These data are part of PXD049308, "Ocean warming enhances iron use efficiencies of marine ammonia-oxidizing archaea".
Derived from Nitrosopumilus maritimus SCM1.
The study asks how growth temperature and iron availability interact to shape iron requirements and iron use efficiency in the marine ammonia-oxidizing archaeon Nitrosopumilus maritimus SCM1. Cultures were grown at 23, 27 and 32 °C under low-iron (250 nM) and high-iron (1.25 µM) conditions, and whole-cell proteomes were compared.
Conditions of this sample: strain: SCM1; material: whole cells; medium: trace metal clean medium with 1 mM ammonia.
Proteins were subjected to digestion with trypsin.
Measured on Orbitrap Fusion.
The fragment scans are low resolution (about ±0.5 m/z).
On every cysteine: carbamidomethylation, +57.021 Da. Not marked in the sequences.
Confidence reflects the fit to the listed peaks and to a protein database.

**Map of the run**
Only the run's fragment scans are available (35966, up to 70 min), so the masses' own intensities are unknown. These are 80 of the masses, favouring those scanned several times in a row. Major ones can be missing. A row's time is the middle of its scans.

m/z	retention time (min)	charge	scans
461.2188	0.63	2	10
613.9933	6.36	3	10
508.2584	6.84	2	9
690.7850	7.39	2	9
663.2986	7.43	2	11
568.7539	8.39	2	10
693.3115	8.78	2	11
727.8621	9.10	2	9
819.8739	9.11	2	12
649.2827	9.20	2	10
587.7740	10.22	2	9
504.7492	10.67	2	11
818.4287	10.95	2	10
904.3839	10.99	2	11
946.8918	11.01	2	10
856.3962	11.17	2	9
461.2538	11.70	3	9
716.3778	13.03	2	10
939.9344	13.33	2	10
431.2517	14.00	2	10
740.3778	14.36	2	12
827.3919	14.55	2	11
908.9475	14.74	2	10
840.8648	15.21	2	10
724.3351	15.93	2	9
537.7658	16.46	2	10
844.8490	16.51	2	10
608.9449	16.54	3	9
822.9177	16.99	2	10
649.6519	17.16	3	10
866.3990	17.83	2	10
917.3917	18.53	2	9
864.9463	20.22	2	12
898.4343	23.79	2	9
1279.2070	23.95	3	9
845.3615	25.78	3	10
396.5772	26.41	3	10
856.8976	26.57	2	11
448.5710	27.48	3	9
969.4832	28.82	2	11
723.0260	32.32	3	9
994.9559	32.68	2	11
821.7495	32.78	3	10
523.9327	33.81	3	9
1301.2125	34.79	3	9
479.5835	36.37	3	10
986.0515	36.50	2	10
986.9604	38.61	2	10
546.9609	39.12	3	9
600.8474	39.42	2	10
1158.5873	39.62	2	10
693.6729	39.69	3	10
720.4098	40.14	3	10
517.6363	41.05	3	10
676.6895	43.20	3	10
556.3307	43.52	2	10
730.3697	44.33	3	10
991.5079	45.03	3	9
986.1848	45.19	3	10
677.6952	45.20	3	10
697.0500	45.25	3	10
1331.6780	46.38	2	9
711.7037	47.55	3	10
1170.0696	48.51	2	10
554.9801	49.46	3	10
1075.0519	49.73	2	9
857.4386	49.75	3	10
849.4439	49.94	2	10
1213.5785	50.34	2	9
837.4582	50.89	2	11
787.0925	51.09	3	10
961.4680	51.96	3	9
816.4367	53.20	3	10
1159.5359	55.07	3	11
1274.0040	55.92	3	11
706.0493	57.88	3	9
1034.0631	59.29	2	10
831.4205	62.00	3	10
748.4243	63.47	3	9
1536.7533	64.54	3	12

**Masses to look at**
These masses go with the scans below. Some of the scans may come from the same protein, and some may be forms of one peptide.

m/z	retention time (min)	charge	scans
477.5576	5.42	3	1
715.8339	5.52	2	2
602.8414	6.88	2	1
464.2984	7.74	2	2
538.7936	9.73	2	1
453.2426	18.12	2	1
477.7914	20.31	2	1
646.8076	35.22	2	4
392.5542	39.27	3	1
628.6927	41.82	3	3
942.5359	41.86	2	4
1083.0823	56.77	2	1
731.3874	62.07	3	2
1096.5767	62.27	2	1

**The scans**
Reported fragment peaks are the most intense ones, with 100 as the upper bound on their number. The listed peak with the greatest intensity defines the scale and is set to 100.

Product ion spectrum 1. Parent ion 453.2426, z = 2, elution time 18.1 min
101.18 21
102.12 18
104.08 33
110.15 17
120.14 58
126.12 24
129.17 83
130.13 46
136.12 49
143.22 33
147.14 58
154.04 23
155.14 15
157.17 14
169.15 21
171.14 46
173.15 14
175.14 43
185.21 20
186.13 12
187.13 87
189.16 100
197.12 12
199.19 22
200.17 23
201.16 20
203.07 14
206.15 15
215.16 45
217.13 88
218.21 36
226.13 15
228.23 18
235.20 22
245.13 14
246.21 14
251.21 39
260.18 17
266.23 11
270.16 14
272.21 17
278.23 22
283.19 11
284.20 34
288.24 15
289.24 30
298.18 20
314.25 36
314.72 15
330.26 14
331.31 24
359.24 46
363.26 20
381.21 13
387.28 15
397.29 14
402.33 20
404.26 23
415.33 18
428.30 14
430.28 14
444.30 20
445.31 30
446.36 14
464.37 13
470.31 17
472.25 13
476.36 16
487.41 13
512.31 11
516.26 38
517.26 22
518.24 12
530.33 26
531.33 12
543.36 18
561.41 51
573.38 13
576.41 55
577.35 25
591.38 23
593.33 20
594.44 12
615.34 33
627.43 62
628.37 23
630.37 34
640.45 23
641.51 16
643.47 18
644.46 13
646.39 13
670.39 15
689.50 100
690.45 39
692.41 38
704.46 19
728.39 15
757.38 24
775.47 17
Rank 1: SELMNLAK
Probability correct: 0.99
Fragment assignments:
104.08  Imm-M
129.17  y1-H2O
147.14  y1
189.16  a2
199.19  b2-H2O
200.17  y2-H2O
217.13  b2
218.21  y2
330.26  b3
331.31  y3
428.30  y4-NH3
444.30  parent-H2O++
445.31  y4
576.41  y5
577.35  y5 13C
670.39  b6-H2O
689.50  y6
690.45  y6 13C

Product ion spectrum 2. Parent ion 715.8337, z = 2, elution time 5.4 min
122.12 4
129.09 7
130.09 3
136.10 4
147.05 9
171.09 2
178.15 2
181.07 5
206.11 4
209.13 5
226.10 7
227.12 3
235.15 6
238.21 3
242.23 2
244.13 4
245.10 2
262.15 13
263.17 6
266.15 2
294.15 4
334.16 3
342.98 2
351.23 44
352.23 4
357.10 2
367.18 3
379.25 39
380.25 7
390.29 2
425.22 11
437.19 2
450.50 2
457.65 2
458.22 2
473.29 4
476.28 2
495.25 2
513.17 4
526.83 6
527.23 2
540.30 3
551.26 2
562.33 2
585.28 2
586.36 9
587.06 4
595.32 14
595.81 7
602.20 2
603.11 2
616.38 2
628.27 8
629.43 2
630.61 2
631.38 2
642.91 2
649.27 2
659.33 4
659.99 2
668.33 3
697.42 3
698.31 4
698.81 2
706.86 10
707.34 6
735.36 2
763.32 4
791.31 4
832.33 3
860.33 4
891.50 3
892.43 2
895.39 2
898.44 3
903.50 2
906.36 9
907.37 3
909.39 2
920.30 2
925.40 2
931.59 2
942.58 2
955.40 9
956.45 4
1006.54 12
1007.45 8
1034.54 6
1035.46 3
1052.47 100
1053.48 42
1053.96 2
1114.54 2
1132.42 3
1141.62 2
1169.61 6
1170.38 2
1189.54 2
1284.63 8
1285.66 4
Rank 1: LGAHPGTEQDYDK
Probability correct: 0.99
Fragment assignments:
129.09  y1-H2O
136.10  Imm-Y
147.05  y1
171.09  b2
242.23  b3
244.13  y2-H2O
262.15  y2
351.23  a4
379.25  b4
380.25  b4 13C
425.22  y3
476.28  b5
526.83  y9++
540.30  y4
586.36  y10-H2O++
595.32  y10++
616.38  b7-H2O
659.33  y12++
668.33  y5
706.86  parent-H2O++
763.32  b8
891.50  b9
892.43  b9 13C
898.44  y7
955.40  y8
956.45  y8 13C
1006.54  b10
1007.45  b10 13C
1034.54  y9-H2O
1052.47  y9
1053.48  y9 13C
1169.61  b11
1284.63  b12
1285.66  b12 13C

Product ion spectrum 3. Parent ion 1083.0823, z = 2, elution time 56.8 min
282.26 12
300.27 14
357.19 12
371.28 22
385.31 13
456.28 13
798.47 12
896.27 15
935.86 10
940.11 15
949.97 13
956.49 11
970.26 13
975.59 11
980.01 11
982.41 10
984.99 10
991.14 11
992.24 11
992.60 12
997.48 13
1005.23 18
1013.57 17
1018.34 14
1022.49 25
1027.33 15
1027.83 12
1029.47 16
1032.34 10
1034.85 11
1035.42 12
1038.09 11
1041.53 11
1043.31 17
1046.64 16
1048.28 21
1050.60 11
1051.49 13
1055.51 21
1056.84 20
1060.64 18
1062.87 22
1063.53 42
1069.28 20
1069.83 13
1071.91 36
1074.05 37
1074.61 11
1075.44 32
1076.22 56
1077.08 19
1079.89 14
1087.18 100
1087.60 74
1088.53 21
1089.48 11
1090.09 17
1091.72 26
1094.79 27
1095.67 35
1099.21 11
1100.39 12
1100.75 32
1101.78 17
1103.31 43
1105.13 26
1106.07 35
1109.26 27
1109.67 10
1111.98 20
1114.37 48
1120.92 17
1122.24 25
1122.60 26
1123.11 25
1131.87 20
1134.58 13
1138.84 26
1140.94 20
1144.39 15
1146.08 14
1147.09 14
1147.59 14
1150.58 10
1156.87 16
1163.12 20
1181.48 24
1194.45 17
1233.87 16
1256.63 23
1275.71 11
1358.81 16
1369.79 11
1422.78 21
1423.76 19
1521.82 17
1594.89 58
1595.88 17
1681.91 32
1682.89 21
Rank 1: VSLAISPQIFSSDFLDNALK
Probability correct: 0.90
Fragment assignments:
282.26  b3-H2O
300.27  b3
371.28  b4
456.28  a5
1022.49  y9
1074.05  parent-H2O++
1109.67  y10
1256.63  y11
1369.79  y12
1594.89  y14
1595.88  y14 13C
1681.91  y15
1682.89  y15 13C

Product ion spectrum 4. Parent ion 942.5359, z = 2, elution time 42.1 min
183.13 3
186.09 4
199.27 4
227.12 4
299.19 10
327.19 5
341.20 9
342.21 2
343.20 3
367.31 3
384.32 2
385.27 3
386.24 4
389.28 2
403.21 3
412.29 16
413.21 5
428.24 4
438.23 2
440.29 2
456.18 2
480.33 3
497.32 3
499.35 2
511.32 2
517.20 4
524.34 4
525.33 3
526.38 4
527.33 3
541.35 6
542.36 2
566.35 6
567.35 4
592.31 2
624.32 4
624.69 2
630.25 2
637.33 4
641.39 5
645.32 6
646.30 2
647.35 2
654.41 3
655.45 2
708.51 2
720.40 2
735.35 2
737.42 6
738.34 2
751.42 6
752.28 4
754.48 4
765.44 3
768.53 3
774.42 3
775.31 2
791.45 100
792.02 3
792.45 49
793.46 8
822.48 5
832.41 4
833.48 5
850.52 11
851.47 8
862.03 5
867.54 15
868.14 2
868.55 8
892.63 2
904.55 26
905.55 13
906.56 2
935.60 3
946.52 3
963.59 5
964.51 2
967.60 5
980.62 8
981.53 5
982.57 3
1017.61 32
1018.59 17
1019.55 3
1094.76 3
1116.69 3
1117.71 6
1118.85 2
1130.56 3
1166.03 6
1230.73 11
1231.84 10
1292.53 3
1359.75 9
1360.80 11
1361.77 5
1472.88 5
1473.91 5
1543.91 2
Rank 1: LLNALENVIIPQYQQK
Probability correct: 0.99
Fragment assignments:
199.27  a2
227.12  b2
341.20  b3
384.32  a4
385.27  y3-H2O
386.24  y3-NH3
403.21  y3
412.29  b4
413.21  b4 13C
497.32  a5
566.35  y4
637.33  b6-NH3
654.41  b6
751.42  b7-NH3
752.28  b7-NH3 13C
768.53  b7
774.42  y6-NH3
791.45  y6
850.52  b8-NH3
867.54  b8
904.55  y7
905.55  y7 13C
963.59  b9-NH3
964.51  b9-NH3 13C
980.62  b9
981.53  b9 13C
1017.61  y8
1018.59  y8 13C
1116.69  y9
1230.73  y10
1231.84  y10 13C
1359.75  y11
1472.88  y12
1473.91  y12 13C
1543.91  y13

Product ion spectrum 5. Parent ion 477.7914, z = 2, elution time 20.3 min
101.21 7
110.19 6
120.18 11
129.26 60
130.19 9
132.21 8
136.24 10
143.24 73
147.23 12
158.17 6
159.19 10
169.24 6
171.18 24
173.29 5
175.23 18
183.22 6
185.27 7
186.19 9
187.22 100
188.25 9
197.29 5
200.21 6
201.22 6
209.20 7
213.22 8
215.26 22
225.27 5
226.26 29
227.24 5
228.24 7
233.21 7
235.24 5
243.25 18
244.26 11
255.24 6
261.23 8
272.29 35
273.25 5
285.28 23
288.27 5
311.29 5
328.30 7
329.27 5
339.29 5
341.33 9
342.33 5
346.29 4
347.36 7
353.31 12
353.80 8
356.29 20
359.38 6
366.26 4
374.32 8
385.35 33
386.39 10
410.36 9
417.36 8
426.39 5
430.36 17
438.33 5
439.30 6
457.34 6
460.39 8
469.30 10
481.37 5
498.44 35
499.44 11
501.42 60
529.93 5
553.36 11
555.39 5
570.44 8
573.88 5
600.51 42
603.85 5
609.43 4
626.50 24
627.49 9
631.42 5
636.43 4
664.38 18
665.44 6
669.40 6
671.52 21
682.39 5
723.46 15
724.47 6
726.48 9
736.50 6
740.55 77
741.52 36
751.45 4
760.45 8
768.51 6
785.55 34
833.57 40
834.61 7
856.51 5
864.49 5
Rank 1: TLNQIIPR
Probability correct: 0.99
Fragment assignments:
158.17  y1-NH3
175.23  y1
187.22  a2
197.29  b2-H2O
215.26  b2
255.24  y2-NH3
272.29  y2
311.29  b3-H2O
385.35  y3
386.39  y3 13C
439.30  b4-H2O
457.34  b4
481.37  y4-NH3
498.44  y4
499.44  y4 13C
553.36  b5-NH3
570.44  b5
609.43  y5-NH3
626.50  y5
627.49  y5 13C
723.46  y6-NH3
724.47  y6-NH3 13C
740.55  y6
741.52  y6 13C

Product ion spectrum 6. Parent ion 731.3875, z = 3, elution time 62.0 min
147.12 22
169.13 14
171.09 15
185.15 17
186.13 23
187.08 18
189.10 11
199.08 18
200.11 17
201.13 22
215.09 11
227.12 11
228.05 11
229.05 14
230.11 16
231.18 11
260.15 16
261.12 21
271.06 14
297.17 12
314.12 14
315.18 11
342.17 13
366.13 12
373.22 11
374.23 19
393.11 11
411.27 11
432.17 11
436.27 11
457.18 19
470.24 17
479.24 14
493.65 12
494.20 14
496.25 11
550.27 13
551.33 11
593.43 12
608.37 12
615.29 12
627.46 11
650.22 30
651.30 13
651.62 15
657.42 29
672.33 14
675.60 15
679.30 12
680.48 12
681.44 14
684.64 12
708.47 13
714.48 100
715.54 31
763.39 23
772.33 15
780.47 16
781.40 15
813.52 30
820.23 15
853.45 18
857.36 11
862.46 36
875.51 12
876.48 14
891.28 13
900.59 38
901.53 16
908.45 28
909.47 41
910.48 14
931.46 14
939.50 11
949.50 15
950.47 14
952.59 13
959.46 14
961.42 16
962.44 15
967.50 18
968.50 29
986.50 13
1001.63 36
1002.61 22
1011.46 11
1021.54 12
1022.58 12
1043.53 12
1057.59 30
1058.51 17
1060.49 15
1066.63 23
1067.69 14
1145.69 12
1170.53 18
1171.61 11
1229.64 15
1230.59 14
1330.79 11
Rank 1: NDYQEIVSEITSVGGNLLLK
Probability correct: 0.99
Fragment assignments:
147.12  y1
230.11  b2
260.15  y2
373.22  y3
393.11  b3
650.22  b5
651.30  b5 13C
657.42  y6
714.48  y7
763.39  b6
813.52  y8
862.46  b7
900.59  y9
901.53  y9 13C
931.46  b8-H2O
949.50  b8
1001.63  y10
1002.61  y10 13C
1060.49  b9-H2O
1330.79  y13

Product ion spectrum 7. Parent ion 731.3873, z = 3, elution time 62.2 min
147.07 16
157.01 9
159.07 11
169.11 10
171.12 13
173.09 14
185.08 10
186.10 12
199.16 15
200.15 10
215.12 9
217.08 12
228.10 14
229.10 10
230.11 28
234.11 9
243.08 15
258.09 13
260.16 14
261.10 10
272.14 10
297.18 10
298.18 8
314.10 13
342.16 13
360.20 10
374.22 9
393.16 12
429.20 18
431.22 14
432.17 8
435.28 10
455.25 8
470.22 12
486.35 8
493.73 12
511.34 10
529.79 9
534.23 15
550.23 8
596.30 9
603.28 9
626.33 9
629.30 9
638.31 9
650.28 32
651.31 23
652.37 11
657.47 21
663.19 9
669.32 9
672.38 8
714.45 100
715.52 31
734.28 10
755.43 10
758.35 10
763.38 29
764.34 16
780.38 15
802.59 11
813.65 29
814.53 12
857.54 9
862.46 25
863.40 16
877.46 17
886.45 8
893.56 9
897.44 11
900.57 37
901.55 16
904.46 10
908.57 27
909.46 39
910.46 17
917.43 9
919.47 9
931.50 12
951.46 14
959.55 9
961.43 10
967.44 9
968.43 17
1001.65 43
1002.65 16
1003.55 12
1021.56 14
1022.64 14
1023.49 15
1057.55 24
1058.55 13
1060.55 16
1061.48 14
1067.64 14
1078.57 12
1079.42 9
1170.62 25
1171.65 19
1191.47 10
The same precursor as scan 6 and at about the same time. Shared peaks include scan 6's b7, y1, y2, y6, y7, y8, y9 and y10.
Rank 1: NDYQEIVSEITSVGGNLLLK
Probability correct: 0.99
Fragment assignments:
147.07  y1
230.11  b2
260.16  y2
393.16  b3
486.35  y4
596.30  b10++
650.28  b5
657.47  y6
714.45  y7
763.38  b6
764.34  b6 13C
813.65  y8
814.53  y8 13C
862.46  b7
863.40  b7 13C
900.57  y9
901.55  y9 13C
931.50  b8-H2O
1001.65  y10
1002.65  y10 13C
1078.57  b9
1079.42  b9 13C

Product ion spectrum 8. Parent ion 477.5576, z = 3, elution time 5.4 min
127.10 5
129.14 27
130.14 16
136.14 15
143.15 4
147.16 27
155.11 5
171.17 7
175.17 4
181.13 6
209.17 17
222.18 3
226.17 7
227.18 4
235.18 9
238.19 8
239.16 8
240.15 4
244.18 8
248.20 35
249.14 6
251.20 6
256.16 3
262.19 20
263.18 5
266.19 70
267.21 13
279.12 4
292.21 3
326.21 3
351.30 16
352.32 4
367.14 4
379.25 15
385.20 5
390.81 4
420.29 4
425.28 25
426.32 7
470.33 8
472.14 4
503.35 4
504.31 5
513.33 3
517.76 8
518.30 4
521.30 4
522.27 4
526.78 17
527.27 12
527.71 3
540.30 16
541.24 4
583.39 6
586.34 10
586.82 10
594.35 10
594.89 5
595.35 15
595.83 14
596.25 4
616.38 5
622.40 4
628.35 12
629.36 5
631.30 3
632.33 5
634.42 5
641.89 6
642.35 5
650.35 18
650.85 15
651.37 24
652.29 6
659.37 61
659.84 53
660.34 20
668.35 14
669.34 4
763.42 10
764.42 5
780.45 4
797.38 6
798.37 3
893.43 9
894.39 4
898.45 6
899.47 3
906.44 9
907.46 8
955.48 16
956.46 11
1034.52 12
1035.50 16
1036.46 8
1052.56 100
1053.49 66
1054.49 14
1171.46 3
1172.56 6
Same neutral mass as scan 2, in a different charge state and at about the same time. The peaks in common include that scan's y4, y5, y7, y8, y9, y9++, y10++ and y12++.
Rank 1: LGAHPGTEQDYDK
Probability correct: 0.99
Fragment assignments:
129.14  y1-H2O
136.14  Imm-Y
143.15  a2
147.16  y1
171.17  b2
244.18  y2-H2O
262.19  y2
351.30  a4
379.25  b4
425.28  y3
426.32  y3 13C
522.27  y4-H2O
526.78  y9++
540.30  y4
541.24  y4 13C
586.34  y10-H2O++
595.35  y10++
616.38  b7-H2O
634.42  b7
650.35  y5-H2O or y12-H2O++
651.37  y5-NH3
652.29  y5-NH3 13C
659.37  y12++
668.35  y5
669.34  y5 13C
763.42  b8
764.42  b8 13C
797.38  y6
798.37  y6 13C
898.45  y7
899.47  y7 13C
955.48  y8
956.46  y8 13C
1034.52  y9-H2O
1035.50  y9-NH3
1036.46  y9-NH3 13C
1052.56  y9
1053.49  y9 13C
1172.56  y10-NH3

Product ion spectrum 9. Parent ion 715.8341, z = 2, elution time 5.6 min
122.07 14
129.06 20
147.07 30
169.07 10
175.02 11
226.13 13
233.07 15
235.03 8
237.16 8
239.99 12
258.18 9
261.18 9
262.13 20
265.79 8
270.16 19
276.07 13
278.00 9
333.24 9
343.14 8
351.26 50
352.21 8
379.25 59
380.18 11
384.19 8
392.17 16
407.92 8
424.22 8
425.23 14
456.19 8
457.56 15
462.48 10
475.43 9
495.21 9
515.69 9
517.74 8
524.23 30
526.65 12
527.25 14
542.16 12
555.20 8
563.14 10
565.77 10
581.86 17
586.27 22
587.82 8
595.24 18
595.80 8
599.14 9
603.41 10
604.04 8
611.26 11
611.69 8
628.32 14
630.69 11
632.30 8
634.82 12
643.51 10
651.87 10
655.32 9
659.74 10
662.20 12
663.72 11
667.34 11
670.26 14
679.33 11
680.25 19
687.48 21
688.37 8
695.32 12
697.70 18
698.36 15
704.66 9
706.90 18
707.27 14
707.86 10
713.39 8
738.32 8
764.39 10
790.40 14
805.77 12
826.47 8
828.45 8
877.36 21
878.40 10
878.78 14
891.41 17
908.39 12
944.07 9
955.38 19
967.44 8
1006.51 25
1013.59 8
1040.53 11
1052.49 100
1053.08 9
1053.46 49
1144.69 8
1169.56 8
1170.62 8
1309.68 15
Same precursor as scan 2 and at about the same time. Shared peaks include scan 2's b10, b11, y1, y2, y3, y8, y9 and y10++.
Rank 1: LGAHPGTEQDYDK
Probability correct: 0.99
Fragment assignments:
129.06  y1-H2O
147.07  y1
262.13  y2
351.26  a4
379.25  b4
380.18  b4 13C
425.23  y3
517.74  y9-H2O++
595.24  y10++
706.90  parent-H2O++
891.41  b9
955.38  y8
1006.51  b10
1052.49  y9
1169.56  b11

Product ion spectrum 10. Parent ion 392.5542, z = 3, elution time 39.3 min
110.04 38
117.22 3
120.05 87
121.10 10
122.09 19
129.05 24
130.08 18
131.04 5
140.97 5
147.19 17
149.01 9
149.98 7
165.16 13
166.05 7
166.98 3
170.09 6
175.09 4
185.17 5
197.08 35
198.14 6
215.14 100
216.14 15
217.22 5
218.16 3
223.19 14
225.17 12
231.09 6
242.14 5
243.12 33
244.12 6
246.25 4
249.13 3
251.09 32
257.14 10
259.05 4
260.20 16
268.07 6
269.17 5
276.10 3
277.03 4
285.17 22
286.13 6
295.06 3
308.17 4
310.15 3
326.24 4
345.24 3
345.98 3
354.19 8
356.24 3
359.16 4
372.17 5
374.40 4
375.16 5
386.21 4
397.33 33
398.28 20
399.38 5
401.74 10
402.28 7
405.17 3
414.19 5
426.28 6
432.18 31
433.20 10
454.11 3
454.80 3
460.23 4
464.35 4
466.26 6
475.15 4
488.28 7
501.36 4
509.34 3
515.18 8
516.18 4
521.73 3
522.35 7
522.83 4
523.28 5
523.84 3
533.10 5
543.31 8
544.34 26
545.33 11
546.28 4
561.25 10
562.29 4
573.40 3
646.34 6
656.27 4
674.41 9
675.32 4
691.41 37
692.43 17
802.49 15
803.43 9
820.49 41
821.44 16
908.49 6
Rank 1: IELEFFHLK
Probability correct: 0.99
Fragment assignments:
110.04  Imm-H
120.05  Imm-F
129.05  y1-H2O
147.19  y1
215.14  a2
225.17  b2-H2O
243.12  b2 or b4++
260.20  y2
356.24  b3
397.33  y3
401.74  y6-H2O++
544.34  y4
545.33  y4 13C
674.41  y5-NH3
675.32  y5-NH3 13C
691.41  y5
692.43  y5 13C
802.49  y6-H2O
803.43  y6-H2O 13C
820.49  y6
821.44  y6 13C

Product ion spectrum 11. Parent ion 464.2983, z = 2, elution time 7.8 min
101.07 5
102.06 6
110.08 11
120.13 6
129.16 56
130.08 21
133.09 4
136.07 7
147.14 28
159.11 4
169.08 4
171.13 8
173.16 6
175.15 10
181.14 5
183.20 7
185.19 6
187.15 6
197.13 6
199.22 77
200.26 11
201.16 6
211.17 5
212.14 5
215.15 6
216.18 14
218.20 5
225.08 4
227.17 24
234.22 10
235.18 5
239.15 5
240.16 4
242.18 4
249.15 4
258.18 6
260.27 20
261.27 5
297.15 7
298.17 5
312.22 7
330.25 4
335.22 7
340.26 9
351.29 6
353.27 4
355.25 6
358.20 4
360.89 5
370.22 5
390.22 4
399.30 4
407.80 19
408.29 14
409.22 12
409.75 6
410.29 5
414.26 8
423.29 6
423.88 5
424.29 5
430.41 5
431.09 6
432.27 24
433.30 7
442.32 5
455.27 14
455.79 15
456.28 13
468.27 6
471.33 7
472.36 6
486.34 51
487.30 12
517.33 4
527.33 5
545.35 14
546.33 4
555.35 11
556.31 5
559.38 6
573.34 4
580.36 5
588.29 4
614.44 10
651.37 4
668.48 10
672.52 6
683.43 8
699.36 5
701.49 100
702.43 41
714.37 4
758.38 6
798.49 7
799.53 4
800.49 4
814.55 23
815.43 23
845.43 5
Rank 1: IISKPELK
Probability correct: 0.90
Fragment assignments:
129.16  y1-H2O
147.14  y1
199.22  a2
227.17  b2
260.27  y2
407.80  y7++
442.32  b4
455.27  parent-H2O++
486.34  y4
487.30  y4 13C
614.44  y5
651.37  b6-NH3
668.48  b6
683.43  y6-H2O
701.49  y6
702.43  y6 13C
814.55  y7

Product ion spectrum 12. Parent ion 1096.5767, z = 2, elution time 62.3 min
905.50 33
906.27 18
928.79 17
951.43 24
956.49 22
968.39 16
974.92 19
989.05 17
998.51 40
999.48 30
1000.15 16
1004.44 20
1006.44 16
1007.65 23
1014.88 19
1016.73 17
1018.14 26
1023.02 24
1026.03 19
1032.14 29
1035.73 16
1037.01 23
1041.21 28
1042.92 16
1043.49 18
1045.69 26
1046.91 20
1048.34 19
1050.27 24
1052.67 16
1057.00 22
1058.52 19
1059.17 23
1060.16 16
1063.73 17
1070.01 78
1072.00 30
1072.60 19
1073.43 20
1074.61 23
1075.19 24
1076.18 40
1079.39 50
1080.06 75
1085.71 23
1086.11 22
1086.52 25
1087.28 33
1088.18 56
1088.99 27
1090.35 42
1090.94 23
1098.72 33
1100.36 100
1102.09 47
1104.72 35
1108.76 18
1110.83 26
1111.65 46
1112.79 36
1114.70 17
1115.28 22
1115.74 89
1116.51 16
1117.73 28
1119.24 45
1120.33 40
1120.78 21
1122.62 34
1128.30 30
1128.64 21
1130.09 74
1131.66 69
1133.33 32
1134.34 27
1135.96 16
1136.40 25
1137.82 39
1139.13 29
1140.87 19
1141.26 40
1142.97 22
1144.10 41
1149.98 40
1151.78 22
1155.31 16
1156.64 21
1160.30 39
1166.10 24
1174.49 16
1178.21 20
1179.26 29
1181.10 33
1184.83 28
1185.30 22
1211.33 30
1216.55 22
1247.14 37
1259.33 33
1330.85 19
Rank 1: NDYQEIVSEITSVGGNLLLK
Probability correct: 0.60
Fragment assignments:
1114.70  y11
1330.85  y13

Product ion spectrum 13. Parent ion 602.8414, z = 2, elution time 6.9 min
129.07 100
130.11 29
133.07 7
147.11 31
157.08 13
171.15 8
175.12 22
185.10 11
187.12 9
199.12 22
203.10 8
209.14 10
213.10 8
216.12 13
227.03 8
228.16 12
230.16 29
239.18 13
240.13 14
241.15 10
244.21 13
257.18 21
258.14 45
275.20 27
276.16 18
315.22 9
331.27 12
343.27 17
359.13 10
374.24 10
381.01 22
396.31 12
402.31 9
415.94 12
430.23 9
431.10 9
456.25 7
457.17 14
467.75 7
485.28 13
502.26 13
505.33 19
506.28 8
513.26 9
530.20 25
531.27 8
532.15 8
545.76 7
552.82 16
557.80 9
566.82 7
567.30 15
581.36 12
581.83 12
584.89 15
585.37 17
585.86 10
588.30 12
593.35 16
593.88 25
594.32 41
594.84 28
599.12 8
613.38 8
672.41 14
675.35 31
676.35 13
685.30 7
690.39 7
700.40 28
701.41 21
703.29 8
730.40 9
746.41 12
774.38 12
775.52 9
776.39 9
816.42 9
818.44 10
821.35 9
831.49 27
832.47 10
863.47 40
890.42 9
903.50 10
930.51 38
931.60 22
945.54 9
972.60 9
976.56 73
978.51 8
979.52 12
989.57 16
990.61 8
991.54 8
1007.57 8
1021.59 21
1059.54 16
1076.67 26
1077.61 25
Rank 1: KSSQVAVMVQK
Probability correct: 0.99
Fragment assignments:
129.07  y1-H2O
147.11  y1
199.12  b2-NH3
216.12  b2
257.18  y2-H2O
258.14  y2-NH3
275.20  y2 or a3
374.24  y3
505.33  y4
506.28  y4 13C
513.26  b5-NH3
530.20  b5
531.27  b5 13C
594.32  parent-H2O++
675.35  y6
676.35  y6 13C
700.40  b7
774.38  y7
831.49  b8
832.47  b8 13C
930.51  b9
931.60  b9 13C
989.57  y9
990.61  y9 13C
1059.54  y10-NH3
1076.67  y10

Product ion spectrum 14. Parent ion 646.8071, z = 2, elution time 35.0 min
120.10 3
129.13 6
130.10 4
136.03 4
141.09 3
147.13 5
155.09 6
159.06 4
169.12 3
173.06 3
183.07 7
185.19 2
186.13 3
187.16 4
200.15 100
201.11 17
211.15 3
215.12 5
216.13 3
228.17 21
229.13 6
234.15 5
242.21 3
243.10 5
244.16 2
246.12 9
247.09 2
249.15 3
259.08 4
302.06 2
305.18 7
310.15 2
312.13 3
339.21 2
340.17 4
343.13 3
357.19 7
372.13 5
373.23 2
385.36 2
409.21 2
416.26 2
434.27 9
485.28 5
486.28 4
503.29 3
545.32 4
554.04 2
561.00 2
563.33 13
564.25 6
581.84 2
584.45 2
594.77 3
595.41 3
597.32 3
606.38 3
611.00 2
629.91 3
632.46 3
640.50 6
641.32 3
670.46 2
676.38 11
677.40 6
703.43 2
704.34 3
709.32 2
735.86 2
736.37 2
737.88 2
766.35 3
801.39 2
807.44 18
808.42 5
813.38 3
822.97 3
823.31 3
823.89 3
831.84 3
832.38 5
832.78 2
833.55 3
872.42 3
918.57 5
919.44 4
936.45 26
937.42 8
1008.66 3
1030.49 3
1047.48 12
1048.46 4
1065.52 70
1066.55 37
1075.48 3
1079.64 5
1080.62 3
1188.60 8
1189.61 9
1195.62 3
Rank 1: NIEEMIEEASK
Probability correct: 0.99
Fragment assignments:
129.13  y1-H2O
147.13  y1
200.15  a2
211.15  b2-NH3
228.17  b2
234.15  y2
305.18  y3
339.21  b3-H2O
340.17  b3-NH3
357.19  b3
416.26  y4-H2O
434.27  y4
545.32  y5-H2O
563.33  y5
564.25  y5 13C
676.38  y6
677.40  y6 13C
807.44  y7
808.42  y7 13C
936.45  y8
937.42  y8 13C
1047.48  y9-H2O
1065.52  y9
1066.55  y9 13C

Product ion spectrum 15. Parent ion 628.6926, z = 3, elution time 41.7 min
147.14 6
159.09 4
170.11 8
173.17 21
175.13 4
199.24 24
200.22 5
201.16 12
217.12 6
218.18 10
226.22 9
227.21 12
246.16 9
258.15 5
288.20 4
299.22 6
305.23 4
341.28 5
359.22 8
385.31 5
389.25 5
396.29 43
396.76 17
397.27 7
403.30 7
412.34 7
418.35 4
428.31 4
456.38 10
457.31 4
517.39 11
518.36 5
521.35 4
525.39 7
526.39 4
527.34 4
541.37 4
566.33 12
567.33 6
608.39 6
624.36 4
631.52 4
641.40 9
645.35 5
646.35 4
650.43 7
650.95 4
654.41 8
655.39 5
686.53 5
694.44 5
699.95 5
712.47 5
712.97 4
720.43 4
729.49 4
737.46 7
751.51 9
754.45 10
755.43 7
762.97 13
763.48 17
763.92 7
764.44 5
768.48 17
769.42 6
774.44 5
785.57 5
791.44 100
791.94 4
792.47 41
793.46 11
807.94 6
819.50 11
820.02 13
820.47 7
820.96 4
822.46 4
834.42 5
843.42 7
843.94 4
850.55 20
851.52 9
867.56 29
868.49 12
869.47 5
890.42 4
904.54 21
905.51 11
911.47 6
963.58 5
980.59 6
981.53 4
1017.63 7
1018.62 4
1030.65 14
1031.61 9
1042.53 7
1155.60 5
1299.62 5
The same neutral mass as scan 4, at another charge and at about the same time. Shared peaks include scan 4's b7, b8, b9, y3, y4, y6, y7 and y8.
Rank 1: LLNALENVIIPQYQQK
Probability correct: 0.99
Fragment assignments:
147.14  y1
199.24  a2
227.21  b2
258.15  y2-NH3
341.28  b3
396.29  y6++
403.30  y3
412.34  b4
525.39  b5
566.33  y4
654.41  b6
694.44  y5
751.51  b7-NH3
763.48  y13-H2O++
768.48  b7
769.42  b7 13C
774.44  y6-NH3
791.44  y6
850.55  b8-NH3
851.52  b8-NH3 13C
867.56  b8
868.49  b8 13C
904.54  y7
905.51  y7 13C
980.59  b9
981.53  b9 13C
1017.63  y8
1018.62  y8 13C

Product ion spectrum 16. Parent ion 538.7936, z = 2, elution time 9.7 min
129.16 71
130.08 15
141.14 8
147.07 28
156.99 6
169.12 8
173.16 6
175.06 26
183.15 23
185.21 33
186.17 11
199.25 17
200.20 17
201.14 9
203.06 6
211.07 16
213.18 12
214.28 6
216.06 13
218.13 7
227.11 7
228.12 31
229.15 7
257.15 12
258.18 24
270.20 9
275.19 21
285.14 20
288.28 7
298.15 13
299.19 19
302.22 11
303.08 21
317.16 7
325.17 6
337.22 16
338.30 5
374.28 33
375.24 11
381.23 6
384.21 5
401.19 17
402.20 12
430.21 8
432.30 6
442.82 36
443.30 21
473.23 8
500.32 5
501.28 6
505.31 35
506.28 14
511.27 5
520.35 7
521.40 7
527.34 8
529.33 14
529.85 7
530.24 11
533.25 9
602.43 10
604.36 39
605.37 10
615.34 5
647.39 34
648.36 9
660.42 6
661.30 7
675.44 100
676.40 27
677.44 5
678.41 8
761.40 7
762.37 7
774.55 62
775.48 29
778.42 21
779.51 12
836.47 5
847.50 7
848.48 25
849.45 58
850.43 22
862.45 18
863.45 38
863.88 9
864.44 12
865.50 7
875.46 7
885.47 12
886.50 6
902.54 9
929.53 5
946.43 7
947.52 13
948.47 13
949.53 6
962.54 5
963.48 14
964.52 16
Relative to scan 13, the neutral mass is about 128.10 Da lighter. Shared peaks include that scan's y3, y4, y6 and y7. Moved by the same mass: scan 13's b5 to 402.20 (b4 here).
Rank 1: SSQVAVMVQK
Probability correct: 0.99
Fragment assignments:
129.16  y1-H2O
147.07  a2 or y1
156.99  b2-H2O
175.06  b2
257.15  y2-H2O
258.18  y2-NH3
275.19  y2 or a3
285.14  b3-H2O
303.08  b3
374.28  y3
375.24  y3 13C
384.21  b4-H2O
402.20  b4
473.23  b5
505.31  y4
506.28  y4 13C
529.85  parent-H2O++
604.36  y5
605.37  y5 13C
675.44  y6
676.40  y6 13C
774.55  y7
775.48  y7 13C
885.47  y8-NH3
886.50  y8-NH3 13C
902.54  y8

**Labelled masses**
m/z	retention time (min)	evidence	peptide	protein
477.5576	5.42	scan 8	LGAHPGTEQDYDK	Thiamine biosynthesis ATP pyrophosphatase-like protein (A9A539)
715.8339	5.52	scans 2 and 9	LGAHPGTEQDYDK	Thiamine biosynthesis ATP pyrophosphatase-like protein (A9A539)
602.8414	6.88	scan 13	KSSQVAVMVQK	atpD
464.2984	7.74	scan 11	IISKPELK	pepA
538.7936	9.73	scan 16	SSQVAVMVQK	atpD
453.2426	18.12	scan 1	SELMNLAK	Thiamine biosynthesis ATP pyrophosphatase-like protein (A9A539)
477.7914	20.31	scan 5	TLNQIIPR	Thiamine biosynthesis ATP pyrophosphatase-like protein (A9A539)
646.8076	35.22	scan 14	NIEEMIEEASK	atpD
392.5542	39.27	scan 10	IELEFFHLK	Thiamine biosynthesis ATP pyrophosphatase-like protein (A9A539)
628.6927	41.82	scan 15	LLNALENVIIPQYQQK	atpD
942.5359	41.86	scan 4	LLNALENVIIPQYQQK	atpD
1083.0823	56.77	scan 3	VSLAISPQIFSSDFLDNALK	Thiamine biosynthesis ATP pyrophosphatase-like protein (A9A539)
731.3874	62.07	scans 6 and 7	NDYQEIVSEITSVGGNLLLK	Thiamine biosynthesis ATP pyrophosphatase-like protein (A9A539)
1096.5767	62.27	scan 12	NDYQEIVSEITSVGGNLLLK (uncertain)	Thiamine biosynthesis ATP pyrophosphatase-like protein (A9A539), if the peptide is right

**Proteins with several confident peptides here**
- Scans 1, 2, 3, 5, 6, 7, 8, 9 and 10: 6 peptides of Thiamine biosynthesis ATP pyrophosphatase-like protein (Nmar_0048, A9A539). These scans cover residues 97-116, 151-163, 229-244, 250-258 and 286-305 of its 387 residues. Scan 12 may belong here too.
- Scans 4, 13, 14, 15 and 16: 4 peptides of A-type ATP synthase subunit D (atpD, A9A2Q8). These scans cover residues 19-29, 41-51 and 165-180 of its 209 residues.